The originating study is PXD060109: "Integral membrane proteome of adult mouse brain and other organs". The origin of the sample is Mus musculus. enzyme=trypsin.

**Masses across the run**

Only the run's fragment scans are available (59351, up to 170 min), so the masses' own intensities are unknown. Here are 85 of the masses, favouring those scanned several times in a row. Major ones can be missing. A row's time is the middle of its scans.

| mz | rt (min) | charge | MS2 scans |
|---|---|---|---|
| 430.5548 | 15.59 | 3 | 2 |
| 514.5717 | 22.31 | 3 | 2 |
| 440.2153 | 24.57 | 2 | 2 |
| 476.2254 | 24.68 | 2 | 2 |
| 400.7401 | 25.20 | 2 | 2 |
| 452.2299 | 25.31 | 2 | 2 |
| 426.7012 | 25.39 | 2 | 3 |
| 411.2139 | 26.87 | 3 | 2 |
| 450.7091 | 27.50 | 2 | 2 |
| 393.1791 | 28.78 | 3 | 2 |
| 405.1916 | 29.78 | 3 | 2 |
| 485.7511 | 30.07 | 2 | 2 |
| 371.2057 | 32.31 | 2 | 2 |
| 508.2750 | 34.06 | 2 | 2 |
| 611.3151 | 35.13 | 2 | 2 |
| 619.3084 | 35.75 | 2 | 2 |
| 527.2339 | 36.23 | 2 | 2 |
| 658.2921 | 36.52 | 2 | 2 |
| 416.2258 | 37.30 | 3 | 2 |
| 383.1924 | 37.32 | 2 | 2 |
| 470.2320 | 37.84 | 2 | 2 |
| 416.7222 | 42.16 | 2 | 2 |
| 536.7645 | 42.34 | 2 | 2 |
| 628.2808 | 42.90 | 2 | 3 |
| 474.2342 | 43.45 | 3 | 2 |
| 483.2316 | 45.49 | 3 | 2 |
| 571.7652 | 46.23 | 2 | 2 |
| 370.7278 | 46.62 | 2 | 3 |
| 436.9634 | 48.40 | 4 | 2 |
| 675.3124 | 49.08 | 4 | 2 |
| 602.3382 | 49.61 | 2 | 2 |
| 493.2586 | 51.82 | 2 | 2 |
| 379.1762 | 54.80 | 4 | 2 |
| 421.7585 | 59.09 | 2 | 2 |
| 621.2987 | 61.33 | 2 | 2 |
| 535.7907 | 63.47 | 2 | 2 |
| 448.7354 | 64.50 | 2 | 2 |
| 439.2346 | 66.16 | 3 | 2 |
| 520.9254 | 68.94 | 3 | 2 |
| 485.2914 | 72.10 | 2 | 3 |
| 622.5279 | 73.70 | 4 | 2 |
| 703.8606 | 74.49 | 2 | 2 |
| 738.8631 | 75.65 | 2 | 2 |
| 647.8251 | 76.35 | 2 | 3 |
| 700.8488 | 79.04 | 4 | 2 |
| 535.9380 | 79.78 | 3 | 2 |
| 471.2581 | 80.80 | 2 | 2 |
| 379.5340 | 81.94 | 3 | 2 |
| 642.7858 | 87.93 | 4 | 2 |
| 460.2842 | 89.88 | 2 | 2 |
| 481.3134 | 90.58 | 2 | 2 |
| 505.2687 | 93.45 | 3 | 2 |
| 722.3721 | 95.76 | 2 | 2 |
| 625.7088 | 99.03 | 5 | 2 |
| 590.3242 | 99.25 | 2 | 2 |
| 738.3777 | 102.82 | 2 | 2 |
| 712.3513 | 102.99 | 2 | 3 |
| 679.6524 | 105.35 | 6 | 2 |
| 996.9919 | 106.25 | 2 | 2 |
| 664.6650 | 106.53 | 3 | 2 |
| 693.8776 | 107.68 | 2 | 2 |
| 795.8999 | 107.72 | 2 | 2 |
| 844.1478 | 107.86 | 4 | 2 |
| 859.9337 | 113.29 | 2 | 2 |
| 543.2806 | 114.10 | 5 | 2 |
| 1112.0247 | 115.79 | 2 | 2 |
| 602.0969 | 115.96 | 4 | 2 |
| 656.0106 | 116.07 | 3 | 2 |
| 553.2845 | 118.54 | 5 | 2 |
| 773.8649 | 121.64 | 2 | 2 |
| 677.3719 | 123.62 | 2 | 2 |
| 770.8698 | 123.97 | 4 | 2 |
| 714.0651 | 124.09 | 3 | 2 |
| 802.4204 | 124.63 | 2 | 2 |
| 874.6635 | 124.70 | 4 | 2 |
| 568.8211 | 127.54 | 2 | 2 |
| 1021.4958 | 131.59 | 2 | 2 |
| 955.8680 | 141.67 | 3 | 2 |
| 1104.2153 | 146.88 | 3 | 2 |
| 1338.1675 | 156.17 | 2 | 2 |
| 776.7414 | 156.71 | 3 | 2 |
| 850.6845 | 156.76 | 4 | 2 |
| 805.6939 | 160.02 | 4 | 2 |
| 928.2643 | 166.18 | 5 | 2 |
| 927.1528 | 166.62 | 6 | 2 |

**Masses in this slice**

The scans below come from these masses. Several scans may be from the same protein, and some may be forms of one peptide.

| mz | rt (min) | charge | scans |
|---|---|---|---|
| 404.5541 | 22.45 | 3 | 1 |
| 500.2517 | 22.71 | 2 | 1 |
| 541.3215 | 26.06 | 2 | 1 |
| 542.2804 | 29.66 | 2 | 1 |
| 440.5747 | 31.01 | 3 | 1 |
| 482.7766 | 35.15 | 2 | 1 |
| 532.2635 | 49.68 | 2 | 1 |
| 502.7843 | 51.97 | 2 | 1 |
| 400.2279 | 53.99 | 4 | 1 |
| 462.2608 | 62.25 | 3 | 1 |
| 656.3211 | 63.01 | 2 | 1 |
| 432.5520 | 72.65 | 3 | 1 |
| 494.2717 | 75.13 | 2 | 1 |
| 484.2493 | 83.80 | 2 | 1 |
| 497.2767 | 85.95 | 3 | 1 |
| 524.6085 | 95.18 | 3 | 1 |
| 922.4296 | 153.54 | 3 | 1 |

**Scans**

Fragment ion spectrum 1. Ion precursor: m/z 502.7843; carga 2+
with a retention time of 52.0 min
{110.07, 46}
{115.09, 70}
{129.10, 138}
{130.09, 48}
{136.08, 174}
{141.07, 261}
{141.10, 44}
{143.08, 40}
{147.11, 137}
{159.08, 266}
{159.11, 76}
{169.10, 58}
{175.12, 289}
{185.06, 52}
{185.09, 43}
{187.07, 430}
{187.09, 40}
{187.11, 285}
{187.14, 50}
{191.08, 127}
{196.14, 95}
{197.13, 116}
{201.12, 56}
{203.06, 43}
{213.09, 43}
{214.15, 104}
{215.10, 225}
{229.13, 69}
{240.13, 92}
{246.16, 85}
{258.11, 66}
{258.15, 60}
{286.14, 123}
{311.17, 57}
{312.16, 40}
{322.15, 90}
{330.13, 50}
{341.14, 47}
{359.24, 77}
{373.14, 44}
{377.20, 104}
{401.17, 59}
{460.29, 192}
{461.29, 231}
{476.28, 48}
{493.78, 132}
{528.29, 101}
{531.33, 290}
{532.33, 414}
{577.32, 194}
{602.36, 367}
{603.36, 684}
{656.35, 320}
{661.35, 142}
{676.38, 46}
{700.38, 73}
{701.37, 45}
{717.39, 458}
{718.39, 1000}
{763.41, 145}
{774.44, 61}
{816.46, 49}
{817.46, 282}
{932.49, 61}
Suggested sequence: QLSVTVTEK
Assignment confidence: 0.90
Peak annotations: 147.11 = y1; 377.20 = y3; 476.28 = y4; 577.32 = y5; 676.38 = y6; 763.41 = y7; 129.10 = y1-H2O; 130.09 = y1-NH3; 258.15 = y2-H2O; 311.17 = b3-H2O; 312.16 = b3-NH3; 214.15 = a2; 493.78 = prec-H2O^2

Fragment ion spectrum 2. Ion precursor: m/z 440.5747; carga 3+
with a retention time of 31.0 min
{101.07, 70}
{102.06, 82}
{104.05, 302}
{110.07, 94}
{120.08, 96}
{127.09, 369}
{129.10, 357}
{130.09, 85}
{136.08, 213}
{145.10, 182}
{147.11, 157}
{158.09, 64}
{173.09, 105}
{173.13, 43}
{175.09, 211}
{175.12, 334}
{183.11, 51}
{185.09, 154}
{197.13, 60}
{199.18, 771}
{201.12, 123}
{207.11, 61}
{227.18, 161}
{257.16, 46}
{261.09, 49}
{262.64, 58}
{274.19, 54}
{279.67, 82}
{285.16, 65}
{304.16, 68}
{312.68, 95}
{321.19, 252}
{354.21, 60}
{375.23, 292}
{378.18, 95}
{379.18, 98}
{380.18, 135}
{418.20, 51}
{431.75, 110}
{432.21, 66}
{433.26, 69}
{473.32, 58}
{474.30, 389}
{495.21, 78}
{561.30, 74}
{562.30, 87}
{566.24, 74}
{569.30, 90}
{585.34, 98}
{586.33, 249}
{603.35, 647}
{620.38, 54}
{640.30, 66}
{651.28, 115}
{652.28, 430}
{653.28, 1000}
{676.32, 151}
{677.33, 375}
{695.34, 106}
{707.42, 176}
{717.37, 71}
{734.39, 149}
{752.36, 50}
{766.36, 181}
Suggested sequence: KKGSNAMEVTVR
Assignment confidence: 0.99
Peak annotations: 175.12 = y1; 274.19 = y2; 375.23 = y3; 474.30 = y4; 603.35 = y5; 734.39 = y6; 129.10 = b2^2; 586.33 = b6; 717.37 = b7; 158.09 = y1-NH3; 257.16 = y2-NH3; 585.34 = y5-H2O; 569.30 = b6-NH3; 285.16 = b6-NH3^2; 102.06 = imm(E); 104.05 = imm(M)

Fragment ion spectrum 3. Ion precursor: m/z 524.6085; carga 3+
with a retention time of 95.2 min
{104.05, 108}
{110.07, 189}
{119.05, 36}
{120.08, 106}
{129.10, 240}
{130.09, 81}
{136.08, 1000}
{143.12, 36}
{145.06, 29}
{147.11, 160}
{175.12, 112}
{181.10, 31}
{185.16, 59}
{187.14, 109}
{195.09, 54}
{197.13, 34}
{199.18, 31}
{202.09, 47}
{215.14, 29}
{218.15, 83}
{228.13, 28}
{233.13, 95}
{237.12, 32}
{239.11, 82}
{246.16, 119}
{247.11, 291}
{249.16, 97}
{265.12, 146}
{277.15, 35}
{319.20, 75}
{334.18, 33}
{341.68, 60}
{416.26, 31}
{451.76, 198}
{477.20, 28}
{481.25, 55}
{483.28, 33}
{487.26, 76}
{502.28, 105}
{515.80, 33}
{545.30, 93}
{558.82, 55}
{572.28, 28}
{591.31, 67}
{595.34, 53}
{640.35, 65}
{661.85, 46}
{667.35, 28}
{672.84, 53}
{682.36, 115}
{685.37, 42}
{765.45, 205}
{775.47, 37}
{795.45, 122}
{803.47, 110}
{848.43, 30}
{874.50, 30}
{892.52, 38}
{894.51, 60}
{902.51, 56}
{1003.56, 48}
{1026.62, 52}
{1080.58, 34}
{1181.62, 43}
Suggested sequence: EYYLTHGLYLTAK
Assignment confidence: 0.99
Peak annotations: 147.11 = y1; 218.15 = y2; 319.20 = y3; 595.34 = y5; 765.45 = y7; 902.51 = y8; 451.76 = y8^2; 1003.56 = y9; 502.28 = y9^2; 558.82 = y10^2; 640.35 = y11^2; 129.10 = y1-H2O; 130.09 = y1-NH3; 265.12 = a2; 187.14 = int(LT-CO); 195.09 = int(HG); 197.13 = int(LT-H2O); 215.14 = int(LT); 239.11 = int(TH); 249.16 = int(YL-CO); 277.15 = int(YL); 334.18 = int(GLY); 110.07 = imm(H); 136.08 = imm(Y)

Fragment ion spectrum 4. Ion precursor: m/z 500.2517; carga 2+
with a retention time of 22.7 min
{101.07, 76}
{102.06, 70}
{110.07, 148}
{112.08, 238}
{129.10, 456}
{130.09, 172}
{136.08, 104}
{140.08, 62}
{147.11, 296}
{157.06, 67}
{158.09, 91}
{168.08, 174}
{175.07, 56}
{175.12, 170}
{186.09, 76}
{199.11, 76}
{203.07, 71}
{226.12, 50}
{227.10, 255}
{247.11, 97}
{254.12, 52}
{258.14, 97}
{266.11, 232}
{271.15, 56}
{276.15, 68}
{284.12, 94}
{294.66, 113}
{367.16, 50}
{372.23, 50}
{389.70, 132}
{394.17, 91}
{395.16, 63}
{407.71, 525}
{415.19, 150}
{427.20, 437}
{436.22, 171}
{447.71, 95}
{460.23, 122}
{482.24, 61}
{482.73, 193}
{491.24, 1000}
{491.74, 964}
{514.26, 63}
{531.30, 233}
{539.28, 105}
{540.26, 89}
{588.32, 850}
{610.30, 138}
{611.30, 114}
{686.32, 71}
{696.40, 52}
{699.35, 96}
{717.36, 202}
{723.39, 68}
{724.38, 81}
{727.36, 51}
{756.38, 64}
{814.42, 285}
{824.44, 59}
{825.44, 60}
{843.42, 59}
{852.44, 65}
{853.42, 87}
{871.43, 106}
Suggested sequence: QGPEGGGNRK
Assignment confidence: 0.99
Peak annotations: 147.11 = y1; 531.30 = y5; 588.32 = y6; 294.66 = y6^2; 717.36 = y7; 814.42 = y8; 407.71 = y8^2; 871.43 = y9; 436.22 = y9^2; 186.09 = b2; 427.20 = b9^2; 129.10 = y1-H2O; 130.09 = y1-NH3; 699.35 = y7-H2O; 853.42 = y9-H2O; 168.08 = b2-H2O; 266.11 = b3-NH3; 394.17 = b4-H2O; 395.16 = b4-NH3; 101.07 = a1; 158.09 = a2; 491.24 = prec-H2O^2; 491.74 = prec-NH3^2; 199.11 = int(PE-CO); 227.10 = int(PE); 271.15 = int(NR); 284.12 = int(GPE); 102.06 = imm(E)

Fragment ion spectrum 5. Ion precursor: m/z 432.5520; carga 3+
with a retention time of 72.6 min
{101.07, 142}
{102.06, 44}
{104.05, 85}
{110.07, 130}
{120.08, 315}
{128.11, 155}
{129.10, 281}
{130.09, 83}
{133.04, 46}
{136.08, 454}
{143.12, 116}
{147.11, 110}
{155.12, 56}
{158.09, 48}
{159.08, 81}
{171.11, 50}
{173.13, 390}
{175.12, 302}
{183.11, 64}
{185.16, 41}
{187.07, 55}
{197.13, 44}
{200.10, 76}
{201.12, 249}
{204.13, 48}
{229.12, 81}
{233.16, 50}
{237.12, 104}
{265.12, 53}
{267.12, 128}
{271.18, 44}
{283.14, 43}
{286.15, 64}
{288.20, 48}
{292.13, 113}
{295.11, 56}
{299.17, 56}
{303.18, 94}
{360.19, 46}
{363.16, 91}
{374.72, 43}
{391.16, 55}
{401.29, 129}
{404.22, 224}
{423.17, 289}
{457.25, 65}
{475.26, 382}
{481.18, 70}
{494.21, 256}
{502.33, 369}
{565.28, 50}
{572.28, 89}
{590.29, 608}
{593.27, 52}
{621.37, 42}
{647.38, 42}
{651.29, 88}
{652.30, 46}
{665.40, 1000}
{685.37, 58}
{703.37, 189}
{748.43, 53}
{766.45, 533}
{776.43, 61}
Suggested sequence: MYQAVLDATQR
Assignment confidence: 0.99
Peak annotations: 175.12 = y1; 303.18 = y2; 404.22 = y3; 475.26 = y4; 590.29 = y5; 703.37 = y6; 295.11 = b2; 423.17 = b3; 494.21 = b4; 593.27 = b5; 158.09 = y1-NH3; 286.15 = y2-NH3; 457.25 = y4-H2O; 572.28 = y5-H2O; 685.37 = y6-H2O; 267.12 = a2; 565.28 = a5; 299.17 = int(QAV); 363.16 = int(YQA); 101.07 = imm(Q); 104.05 = imm(M); 136.08 = imm(Y)
Looks chimeric with: VTYTLLR (2+, m/z 433.26): 201.12 = b2; 288.20 = y2; 401.29 = y3; 502.33 = y4; 665.40 = y5; 766.45 = y6

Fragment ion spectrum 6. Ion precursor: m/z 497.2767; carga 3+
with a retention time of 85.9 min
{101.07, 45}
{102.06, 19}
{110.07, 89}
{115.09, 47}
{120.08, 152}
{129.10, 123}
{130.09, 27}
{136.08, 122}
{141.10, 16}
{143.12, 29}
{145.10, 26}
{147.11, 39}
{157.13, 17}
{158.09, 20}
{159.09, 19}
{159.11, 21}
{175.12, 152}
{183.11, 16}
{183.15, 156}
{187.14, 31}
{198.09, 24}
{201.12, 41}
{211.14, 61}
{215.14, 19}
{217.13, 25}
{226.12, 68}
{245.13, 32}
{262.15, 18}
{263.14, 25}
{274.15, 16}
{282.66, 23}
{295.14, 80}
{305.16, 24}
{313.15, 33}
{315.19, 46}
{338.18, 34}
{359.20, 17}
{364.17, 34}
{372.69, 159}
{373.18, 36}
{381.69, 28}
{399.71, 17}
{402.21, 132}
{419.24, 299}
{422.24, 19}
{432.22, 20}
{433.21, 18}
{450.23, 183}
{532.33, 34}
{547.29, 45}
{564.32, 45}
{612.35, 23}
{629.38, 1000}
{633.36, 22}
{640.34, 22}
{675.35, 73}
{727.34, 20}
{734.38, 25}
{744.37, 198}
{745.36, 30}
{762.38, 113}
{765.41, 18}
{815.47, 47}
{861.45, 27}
Suggested sequence: KASYPQSVPIPFR
Assignment confidence: 0.99
Peak annotations: 175.12 = y1; 419.24 = y3; 532.33 = y4; 629.38 = y5; 315.19 = y5^2; 815.47 = y7; 450.23 = b4; 547.29 = b5; 274.15 = b5^2; 675.35 = b6; 338.18 = b6^2; 762.38 = b7; 381.69 = b7^2; 861.45 = b8; 158.09 = y1-NH3; 305.16 = y2-NH3; 402.21 = y3-NH3; 612.35 = y5-NH3; 183.11 = b2-NH3; 432.22 = b4-H2O; 433.21 = b4-NH3; 744.37 = b7-H2O; 372.69 = b7-H2O^2; 422.24 = a4; 734.38 = a7; 183.15 = int(PI-CO); 211.14 = int(PI); 217.13 = int(PF-CO); 226.12 = int(PQ); 245.13 = int(PF); 295.14 = int(PQS-H2O); 313.15 = int(PQS); 101.07 = imm(Q); 120.08 = imm(F); 136.08 = imm(Y)

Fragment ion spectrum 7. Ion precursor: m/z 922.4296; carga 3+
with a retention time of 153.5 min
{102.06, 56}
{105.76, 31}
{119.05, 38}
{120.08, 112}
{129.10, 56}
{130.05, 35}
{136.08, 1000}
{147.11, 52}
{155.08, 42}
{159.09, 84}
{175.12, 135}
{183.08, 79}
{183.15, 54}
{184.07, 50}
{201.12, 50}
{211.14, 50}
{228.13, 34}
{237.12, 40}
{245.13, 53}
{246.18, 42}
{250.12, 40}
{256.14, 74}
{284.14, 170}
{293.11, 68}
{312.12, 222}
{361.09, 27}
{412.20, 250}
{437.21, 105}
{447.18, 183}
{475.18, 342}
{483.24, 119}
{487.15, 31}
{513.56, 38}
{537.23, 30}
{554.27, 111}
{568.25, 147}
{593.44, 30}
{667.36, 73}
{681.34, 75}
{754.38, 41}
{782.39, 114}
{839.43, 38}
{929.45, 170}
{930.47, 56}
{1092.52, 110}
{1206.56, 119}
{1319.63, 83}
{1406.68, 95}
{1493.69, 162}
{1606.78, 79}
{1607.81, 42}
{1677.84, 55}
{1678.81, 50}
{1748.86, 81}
Suggested sequence: not identified

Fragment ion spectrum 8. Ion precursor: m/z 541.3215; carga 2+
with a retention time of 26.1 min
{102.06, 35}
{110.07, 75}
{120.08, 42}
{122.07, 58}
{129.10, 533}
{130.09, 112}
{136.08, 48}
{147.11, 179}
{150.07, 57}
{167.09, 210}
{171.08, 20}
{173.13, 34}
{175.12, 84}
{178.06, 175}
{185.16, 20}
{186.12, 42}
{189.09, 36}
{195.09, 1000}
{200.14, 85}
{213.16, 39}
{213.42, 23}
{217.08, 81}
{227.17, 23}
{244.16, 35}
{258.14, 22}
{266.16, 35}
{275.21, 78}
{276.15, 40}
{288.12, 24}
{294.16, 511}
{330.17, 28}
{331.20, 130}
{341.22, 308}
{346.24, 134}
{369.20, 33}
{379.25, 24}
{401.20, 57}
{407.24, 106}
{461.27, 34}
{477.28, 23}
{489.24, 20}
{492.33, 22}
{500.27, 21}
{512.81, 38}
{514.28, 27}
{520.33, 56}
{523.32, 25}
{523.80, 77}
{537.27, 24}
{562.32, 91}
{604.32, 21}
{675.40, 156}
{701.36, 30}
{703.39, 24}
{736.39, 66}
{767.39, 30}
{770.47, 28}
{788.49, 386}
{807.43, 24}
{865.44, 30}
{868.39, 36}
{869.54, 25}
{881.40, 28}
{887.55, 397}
Suggested sequence: GHVILTDAKK
Assignment confidence: 0.99
Peak annotations: 147.11 = y1; 275.21 = y2; 346.24 = y3; 461.27 = y4; 562.32 = y5; 675.40 = y6; 788.49 = y7; 887.55 = y8; 512.81 = y9^2; 195.09 = b2; 294.16 = b3; 407.24 = b4; 520.33 = b5; 736.39 = b7; 807.43 = b8; 129.10 = y1-H2O; 130.09 = y1-NH3; 770.47 = y7-H2O; 869.54 = y8-H2O; 276.15 = b3-H2O; 167.09 = a2; 266.16 = a3; 379.25 = a4; 492.33 = a5; 185.16 = int(VI-CO); 189.09 = int(TD-CO); 200.14 = int(AK); 213.16 = int(VI); 217.08 = int(TD); 227.17 = int(IL); 288.12 = int(TDA); 401.20 = int(LTDA); 110.07 = imm(H)

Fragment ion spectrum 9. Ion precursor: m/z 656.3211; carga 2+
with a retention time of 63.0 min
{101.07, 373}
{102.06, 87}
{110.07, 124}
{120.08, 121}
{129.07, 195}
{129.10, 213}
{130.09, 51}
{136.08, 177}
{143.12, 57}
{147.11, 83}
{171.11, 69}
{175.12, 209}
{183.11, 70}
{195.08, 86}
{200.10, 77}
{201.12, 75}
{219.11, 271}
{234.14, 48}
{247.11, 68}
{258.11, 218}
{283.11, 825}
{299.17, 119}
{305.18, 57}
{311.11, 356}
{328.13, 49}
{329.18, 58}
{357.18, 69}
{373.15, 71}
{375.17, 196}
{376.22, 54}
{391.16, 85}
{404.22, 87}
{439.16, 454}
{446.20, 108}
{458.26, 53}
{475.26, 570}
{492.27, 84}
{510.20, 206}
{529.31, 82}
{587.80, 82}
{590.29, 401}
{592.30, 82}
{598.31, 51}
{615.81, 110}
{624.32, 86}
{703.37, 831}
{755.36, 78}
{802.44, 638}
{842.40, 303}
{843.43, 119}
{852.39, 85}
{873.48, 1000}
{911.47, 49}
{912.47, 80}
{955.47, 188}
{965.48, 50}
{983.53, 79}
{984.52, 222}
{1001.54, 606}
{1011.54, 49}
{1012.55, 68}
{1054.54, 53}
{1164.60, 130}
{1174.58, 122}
Against scan 5, the neutral mass is about 15.99 Da heavier. Recurring here: scan 5's y1, y3, y4, y5 and y6. Moved by the same mass: that scan's b2 to 311.11, b3 to 439.16, b4 to 510.20.
Suggested sequence: M(ox)YQAVLDATQR
Assignment confidence: 0.99
Peak annotations: 175.12 = y1; 404.22 = y3; 475.26 = y4; 590.29 = y5; 703.37 = y6; 802.44 = y7; 873.48 = y8; 1001.54 = y9; 1164.60 = y10; 311.11 = b2; 439.16 = b3; 510.20 = b4; 983.53 = y9-H2O; 984.52 = y9-NH3; 492.27 = y9-H2O^2; 247.11 = b2-CH4SO; 375.17 = b3-CH4SO; 446.20 = b4-CH4SO; 283.11 = a2; 624.32 = prec-CH4SO^2; 143.12 = int(AV-CO); 171.11 = int(AV); 200.10 = int(QA); 299.17 = int(QAV); 101.07 = imm(Q); 136.08 = imm(Y)

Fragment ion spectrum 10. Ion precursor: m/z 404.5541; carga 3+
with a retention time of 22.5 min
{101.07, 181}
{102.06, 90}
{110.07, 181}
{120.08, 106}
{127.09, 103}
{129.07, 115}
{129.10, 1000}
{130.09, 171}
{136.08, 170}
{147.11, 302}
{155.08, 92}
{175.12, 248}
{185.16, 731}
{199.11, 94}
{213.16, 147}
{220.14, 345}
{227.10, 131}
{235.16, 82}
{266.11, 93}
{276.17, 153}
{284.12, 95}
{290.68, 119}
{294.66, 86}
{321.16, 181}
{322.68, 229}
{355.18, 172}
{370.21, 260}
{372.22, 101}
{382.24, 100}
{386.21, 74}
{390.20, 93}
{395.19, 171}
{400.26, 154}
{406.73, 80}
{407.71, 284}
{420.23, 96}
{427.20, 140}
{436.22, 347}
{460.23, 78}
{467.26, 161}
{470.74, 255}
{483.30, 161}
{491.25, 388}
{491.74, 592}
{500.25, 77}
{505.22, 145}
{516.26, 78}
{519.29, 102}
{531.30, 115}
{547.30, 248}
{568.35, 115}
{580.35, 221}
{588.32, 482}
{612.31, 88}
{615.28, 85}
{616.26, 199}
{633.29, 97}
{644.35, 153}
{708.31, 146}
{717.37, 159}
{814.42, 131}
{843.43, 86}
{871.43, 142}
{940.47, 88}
Relative to scan 4, the neutral mass is about 212.15 Da heavier. Shared peaks include scan 4's y5, y6, y6^2, y7, y8, y8^2, y9 and y9^2.
Suggested sequence: VIQGPEGGGNRK
Assignment confidence: 0.99
Peak annotations: 147.11 = y1; 531.30 = y5; 588.32 = y6; 294.66 = y6^2; 717.37 = y7; 814.42 = y8; 407.71 = y8^2; 871.43 = y9; 436.22 = y9^2; 500.25 = y10^2; 213.16 = b2; 129.10 = y1-H2O; 130.09 = y1-NH3; 491.25 = y10-H2O^2; 491.74 = y10-NH3^2; 185.16 = a2; 266.11 = int(GPE-H2O); 284.12 = int(GPE); 101.07 = imm(Q); 102.06 = imm(E)

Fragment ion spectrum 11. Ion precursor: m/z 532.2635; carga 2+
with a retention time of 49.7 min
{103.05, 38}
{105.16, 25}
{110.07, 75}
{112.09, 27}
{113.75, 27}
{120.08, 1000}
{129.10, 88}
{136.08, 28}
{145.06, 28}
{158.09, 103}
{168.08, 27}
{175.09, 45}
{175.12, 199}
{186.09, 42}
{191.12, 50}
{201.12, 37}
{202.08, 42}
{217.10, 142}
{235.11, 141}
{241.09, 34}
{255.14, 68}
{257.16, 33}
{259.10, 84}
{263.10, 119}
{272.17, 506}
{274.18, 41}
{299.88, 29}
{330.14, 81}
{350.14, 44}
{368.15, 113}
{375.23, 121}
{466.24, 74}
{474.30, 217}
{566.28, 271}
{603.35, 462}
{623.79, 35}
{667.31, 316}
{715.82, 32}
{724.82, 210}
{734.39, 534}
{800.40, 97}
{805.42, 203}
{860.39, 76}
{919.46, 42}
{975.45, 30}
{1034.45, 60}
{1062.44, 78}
Relative to scan 2, the neutral mass is about 256.19 Da lighter. Shared peaks include scan 2's y1, y2, y3, y4, y5 and y6. Moved by the same mass: scan 2's b6 to 330.14 (b4 here).
Suggested sequence: GSNAMEVTVR
Assignment confidence: 0.99
Peak annotations: 175.12 = y1; 274.18 = y2; 375.23 = y3; 474.30 = y4; 603.35 = y5; 734.39 = y6; 805.42 = y7; 919.46 = y8; 145.06 = b2; 259.10 = b3; 330.14 = b4; 158.09 = y1-NH3; 257.16 = y2-NH3; 241.09 = b3-H2O; 112.09 = imm(R-NH3)

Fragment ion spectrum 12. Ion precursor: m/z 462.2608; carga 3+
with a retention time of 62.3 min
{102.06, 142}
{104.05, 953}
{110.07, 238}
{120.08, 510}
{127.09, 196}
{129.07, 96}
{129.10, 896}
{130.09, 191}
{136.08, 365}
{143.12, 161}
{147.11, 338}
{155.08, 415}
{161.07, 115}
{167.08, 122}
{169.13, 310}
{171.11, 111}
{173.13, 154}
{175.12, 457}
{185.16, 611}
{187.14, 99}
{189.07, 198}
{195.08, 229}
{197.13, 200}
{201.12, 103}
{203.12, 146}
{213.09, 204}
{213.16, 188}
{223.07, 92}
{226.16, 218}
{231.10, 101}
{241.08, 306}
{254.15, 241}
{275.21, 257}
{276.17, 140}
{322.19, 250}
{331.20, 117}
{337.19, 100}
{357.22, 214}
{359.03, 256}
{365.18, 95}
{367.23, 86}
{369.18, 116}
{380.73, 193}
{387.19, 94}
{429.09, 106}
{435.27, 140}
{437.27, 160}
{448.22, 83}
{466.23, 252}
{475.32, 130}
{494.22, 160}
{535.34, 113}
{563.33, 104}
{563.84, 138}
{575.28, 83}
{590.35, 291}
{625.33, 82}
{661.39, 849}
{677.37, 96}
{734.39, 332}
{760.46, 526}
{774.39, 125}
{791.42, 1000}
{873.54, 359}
Suggested sequence: EEGPVLVADTVKK
Assignment confidence: 0.99
Peak annotations: 147.11 = y1; 275.21 = y2; 475.32 = y4; 590.35 = y5; 661.39 = y6; 331.20 = y6^2; 760.46 = y7; 380.73 = y7^2; 873.54 = y8; 437.27 = y8^2; 535.34 = y10^2; 357.22 = y10^3; 563.84 = y11^2; 625.33 = b6; 129.10 = y1-H2O; 130.09 = y1-NH3; 241.08 = b2-H2O; 494.22 = b5-H2O; 102.06 = a1; 231.10 = a2; 254.15 = int(GPV); 367.23 = int(GPVL); 387.19 = int(VADT)

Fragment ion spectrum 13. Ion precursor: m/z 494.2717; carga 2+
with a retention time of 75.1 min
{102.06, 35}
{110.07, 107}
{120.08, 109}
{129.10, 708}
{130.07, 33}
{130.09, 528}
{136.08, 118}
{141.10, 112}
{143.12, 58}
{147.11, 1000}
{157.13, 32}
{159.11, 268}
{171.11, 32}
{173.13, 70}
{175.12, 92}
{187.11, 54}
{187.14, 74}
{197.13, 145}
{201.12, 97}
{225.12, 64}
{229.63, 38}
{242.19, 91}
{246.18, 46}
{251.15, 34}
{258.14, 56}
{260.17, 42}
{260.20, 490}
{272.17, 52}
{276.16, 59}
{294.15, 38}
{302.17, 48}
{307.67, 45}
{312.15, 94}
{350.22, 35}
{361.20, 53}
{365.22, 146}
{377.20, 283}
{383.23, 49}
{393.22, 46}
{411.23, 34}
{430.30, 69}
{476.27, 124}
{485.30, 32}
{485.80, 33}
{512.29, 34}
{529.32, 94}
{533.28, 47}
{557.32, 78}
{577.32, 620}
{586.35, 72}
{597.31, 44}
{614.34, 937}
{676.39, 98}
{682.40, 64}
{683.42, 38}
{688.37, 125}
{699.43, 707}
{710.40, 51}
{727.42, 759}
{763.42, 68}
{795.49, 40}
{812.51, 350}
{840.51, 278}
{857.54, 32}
Against scan 1, the neutral mass is about 17.03 Da lighter. The peaks in common include scan 1's y1, y3, y4, y5, y6 and y7.
Suggested sequence: (pyro)-QLSVTVTEK
Assignment confidence: 0.99
Peak annotations: 147.11 = y1; 276.16 = y2; 377.20 = y3; 476.27 = y4; 577.32 = y5; 676.39 = y6; 763.42 = y7; 225.12 = b2; 312.15 = b3; 411.23 = b4; 129.10 = y1-H2O; 130.09 = y1-NH3; 258.14 = y2-H2O; 229.63 = y4-H2O^2; 294.15 = b3-H2O; 393.22 = b4-H2O; 197.13 = a2; 383.23 = a4; 302.17 = int(TVT); 102.06 = imm(E)
Looks chimeric with: RFGPVGILK (2+, m/z 493.81): 260.20 = y2; 361.20 = b3; 430.30 = y4; 557.32 = b5; 614.34 = b6; 727.42 = b7; 840.51 = b8

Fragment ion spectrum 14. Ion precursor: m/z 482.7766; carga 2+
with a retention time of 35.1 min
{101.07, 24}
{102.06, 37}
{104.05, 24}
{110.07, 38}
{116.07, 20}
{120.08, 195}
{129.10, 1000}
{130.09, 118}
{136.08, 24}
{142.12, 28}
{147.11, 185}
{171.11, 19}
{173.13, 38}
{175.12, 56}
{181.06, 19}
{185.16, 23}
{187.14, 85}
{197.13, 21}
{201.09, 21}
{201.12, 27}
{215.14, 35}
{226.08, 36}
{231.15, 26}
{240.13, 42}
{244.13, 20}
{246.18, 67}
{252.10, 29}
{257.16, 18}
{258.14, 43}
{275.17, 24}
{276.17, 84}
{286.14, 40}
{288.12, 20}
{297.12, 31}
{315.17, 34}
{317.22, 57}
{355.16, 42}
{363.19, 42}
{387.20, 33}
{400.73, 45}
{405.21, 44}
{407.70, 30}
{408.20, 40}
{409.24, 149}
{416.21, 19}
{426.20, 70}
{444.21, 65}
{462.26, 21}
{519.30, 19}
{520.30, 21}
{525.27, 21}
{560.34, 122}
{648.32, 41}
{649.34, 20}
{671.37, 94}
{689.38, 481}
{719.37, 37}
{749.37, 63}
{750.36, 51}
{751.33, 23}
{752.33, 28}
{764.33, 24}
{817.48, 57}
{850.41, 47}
Suggested sequence: FKEGSVAVK
Assignment confidence: 0.99
Peak annotations: 147.11 = y1; 246.18 = y2; 317.22 = y3; 560.34 = y6; 689.38 = y7; 817.48 = y8; 409.24 = y8^2; 276.17 = b2; 405.21 = b3; 719.37 = b7; 129.10 = y1-H2O; 130.09 = y1-NH3; 671.37 = y7-H2O; 400.73 = y8-NH3^2; 387.20 = b3-H2O; 171.11 = int(VA); 240.13 = int(KE-H2O); 244.13 = int(GSV); 258.14 = int(KE); 315.17 = int(KEG); 102.06 = imm(E); 120.08 = imm(F)

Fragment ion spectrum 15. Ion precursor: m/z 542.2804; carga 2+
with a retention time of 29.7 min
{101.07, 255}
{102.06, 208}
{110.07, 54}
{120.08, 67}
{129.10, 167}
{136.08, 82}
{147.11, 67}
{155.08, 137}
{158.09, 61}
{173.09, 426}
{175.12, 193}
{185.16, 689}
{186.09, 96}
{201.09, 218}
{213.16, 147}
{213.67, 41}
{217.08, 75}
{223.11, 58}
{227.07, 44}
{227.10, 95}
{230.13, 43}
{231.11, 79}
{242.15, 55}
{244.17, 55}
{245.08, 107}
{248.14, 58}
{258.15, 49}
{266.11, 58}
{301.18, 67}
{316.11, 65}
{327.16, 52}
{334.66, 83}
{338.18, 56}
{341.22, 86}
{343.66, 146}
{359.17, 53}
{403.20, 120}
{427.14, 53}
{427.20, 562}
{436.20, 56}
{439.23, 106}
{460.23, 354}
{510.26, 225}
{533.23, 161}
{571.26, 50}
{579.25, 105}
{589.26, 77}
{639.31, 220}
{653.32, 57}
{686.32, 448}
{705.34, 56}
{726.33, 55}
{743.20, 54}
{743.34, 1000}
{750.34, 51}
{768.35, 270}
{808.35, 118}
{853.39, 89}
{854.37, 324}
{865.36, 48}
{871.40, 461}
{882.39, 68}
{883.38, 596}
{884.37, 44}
Relative to scan 10, this peptide measures about 128.09 Da lighter. Shared peaks include that scan's b2. Shifted by that mass, divided by the ion's charge: that scan's y5 to 403.20 (y4 here), y6 to 460.23 (y5 here), y8 to 686.32 (y7 here), y8^2 to 343.66 (y7^2 here), y9 to 743.34 (y8 here).
Suggested sequence: VIQGPEGGGNR
Assignment confidence: 0.99
Peak annotations: 175.12 = y1; 403.20 = y4; 460.23 = y5; 686.32 = y7; 343.66 = y7^2; 743.34 = y8; 871.40 = y9; 436.20 = y9^2; 213.16 = b2; 341.22 = b3; 158.09 = y1-NH3; 571.26 = y6-H2O; 334.66 = y7-H2O^2; 853.39 = y9-H2O; 854.37 = y9-NH3; 427.20 = y9-H2O^2; 185.16 = a2; 155.08 = int(GP); 186.09 = int(QG); 227.10 = int(PE); 242.15 = int(IQ); 101.07 = imm(Q); 102.06 = imm(E)

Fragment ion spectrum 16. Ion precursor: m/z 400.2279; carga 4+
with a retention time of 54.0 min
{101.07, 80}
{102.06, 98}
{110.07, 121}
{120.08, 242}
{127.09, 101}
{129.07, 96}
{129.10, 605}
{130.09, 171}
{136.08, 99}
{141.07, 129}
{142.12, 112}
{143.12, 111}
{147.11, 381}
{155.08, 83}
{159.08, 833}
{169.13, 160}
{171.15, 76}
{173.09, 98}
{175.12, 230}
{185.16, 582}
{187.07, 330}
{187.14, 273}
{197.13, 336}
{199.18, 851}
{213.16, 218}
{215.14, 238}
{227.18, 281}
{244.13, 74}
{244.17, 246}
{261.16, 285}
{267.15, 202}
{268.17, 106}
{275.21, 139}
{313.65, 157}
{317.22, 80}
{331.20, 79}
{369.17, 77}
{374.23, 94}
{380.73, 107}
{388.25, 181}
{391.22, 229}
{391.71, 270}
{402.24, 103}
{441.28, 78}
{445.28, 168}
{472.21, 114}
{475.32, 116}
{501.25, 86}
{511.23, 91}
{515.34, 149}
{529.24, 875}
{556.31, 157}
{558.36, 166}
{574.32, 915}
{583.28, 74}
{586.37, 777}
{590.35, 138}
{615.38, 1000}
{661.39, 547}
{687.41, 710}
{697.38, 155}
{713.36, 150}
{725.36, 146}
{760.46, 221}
Relative to scan 12, the neutral mass is about 213.12 Da heavier. Recurring here: that scan's y1, y2, y4, y5, y6, y6^2, y7 and y7^2.
Suggested sequence: GREEGPVLVADTVKK
Assignment confidence: 0.99
Peak annotations: 147.11 = y1; 275.21 = y2; 475.32 = y4; 590.35 = y5; 661.39 = y6; 331.20 = y6^2; 760.46 = y7; 380.73 = y7^2; 472.21 = b4; 529.24 = b5; 313.65 = b6^2; 725.36 = b7; 129.10 = y1-H2O; 130.09 = y1-NH3; 511.23 = b5-H2O; 102.06 = imm(E)

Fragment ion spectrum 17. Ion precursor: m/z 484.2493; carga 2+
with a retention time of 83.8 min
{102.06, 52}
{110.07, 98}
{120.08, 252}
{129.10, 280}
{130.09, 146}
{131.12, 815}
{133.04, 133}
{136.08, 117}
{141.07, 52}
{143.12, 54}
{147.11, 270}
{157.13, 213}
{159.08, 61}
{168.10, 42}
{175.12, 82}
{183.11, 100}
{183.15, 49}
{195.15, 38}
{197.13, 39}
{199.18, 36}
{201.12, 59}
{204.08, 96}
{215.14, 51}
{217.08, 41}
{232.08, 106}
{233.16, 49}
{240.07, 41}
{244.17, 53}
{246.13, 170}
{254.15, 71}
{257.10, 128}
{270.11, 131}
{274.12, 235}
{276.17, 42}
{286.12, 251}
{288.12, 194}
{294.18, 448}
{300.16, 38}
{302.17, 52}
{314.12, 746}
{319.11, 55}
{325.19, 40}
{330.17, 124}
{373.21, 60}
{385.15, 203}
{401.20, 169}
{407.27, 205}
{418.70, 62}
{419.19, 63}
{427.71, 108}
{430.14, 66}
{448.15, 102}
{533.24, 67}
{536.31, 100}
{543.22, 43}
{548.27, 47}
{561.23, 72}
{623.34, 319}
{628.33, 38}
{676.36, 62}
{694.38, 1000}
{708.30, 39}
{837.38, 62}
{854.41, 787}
Suggested sequence: LC(cam)ASELFK
Assignment confidence: 0.99
Peak annotations: 147.11 = y1; 294.18 = y2; 407.27 = y3; 536.31 = y4; 623.34 = y5; 694.38 = y6; 854.41 = y7; 427.71 = y7^2; 274.12 = b2; 561.23 = b5; 129.10 = y1-H2O; 130.09 = y1-NH3; 276.17 = y2-H2O; 676.36 = y6-H2O; 837.38 = y7-NH3; 418.70 = y7-H2O^2; 419.19 = y7-NH3^2; 543.22 = b5-H2O; 246.13 = a2; 533.24 = a5; 141.07 = int(AS-H2O); 159.08 = int(AS); 204.08 = int(C(cam)A-CO); 217.08 = int(SE); 232.08 = int(C(cam)A); 270.11 = int(ASE-H2O); 288.12 = int(ASE); 319.11 = int(C(cam)AS); 330.17 = int(SEL); 401.20 = int(ASEL); 448.15 = int(C(cam)ASE); 102.06 = imm(E); 120.08 = imm(F); 133.04 = imm(C(cam))

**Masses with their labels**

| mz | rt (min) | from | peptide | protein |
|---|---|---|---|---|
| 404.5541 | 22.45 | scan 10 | VIQGPEGGGNRK | Myo1a |
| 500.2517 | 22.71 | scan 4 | QGPEGGGNRK | Myo1a |
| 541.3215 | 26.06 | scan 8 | GHVILTDAKK | Myo1a |
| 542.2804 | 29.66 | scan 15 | VIQGPEGGGNR | Myo1a |
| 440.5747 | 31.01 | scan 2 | KKGSNAMEVTVR | Myo1a |
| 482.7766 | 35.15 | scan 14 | FKEGSVAVK | Myo1a |
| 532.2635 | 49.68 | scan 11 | GSNAMEVTVR | Myo1a |
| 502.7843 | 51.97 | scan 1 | QLSVTVTEK | Myo1a |
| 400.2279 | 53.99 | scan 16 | GREEGPVLVADTVKK | Myo1a |
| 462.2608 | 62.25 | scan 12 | EEGPVLVADTVKK | Myo1a |
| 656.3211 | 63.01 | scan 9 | M(ox)YQAVLDATQR | Myo1a |
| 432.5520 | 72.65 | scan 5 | MYQAVLDATQR | Myo1a |
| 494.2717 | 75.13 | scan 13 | (pyro)-QLSVTVTEK | Myo1a |
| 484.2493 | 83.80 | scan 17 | LC(cam)ASELFK | Myo1a |
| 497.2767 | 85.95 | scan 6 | KASYPQSVPIPFR | Myo1a |
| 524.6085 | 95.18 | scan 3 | EYYLTHGLYLTAK | Pigu |
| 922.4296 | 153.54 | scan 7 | unassigned | - |

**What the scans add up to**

- Scans 1, 2, 4, 5, 6, 8, 9, 10, 11, 12, 13, 14, 15, 16 and 17: 13 peptides of Unconventional myosin-Ia (Myo1a, O88329). These scans cover residues 848-855, 858-870, 887-901, 919-928, 983-1002, 1007-1027 and 1032-1043 of its 1043 residues.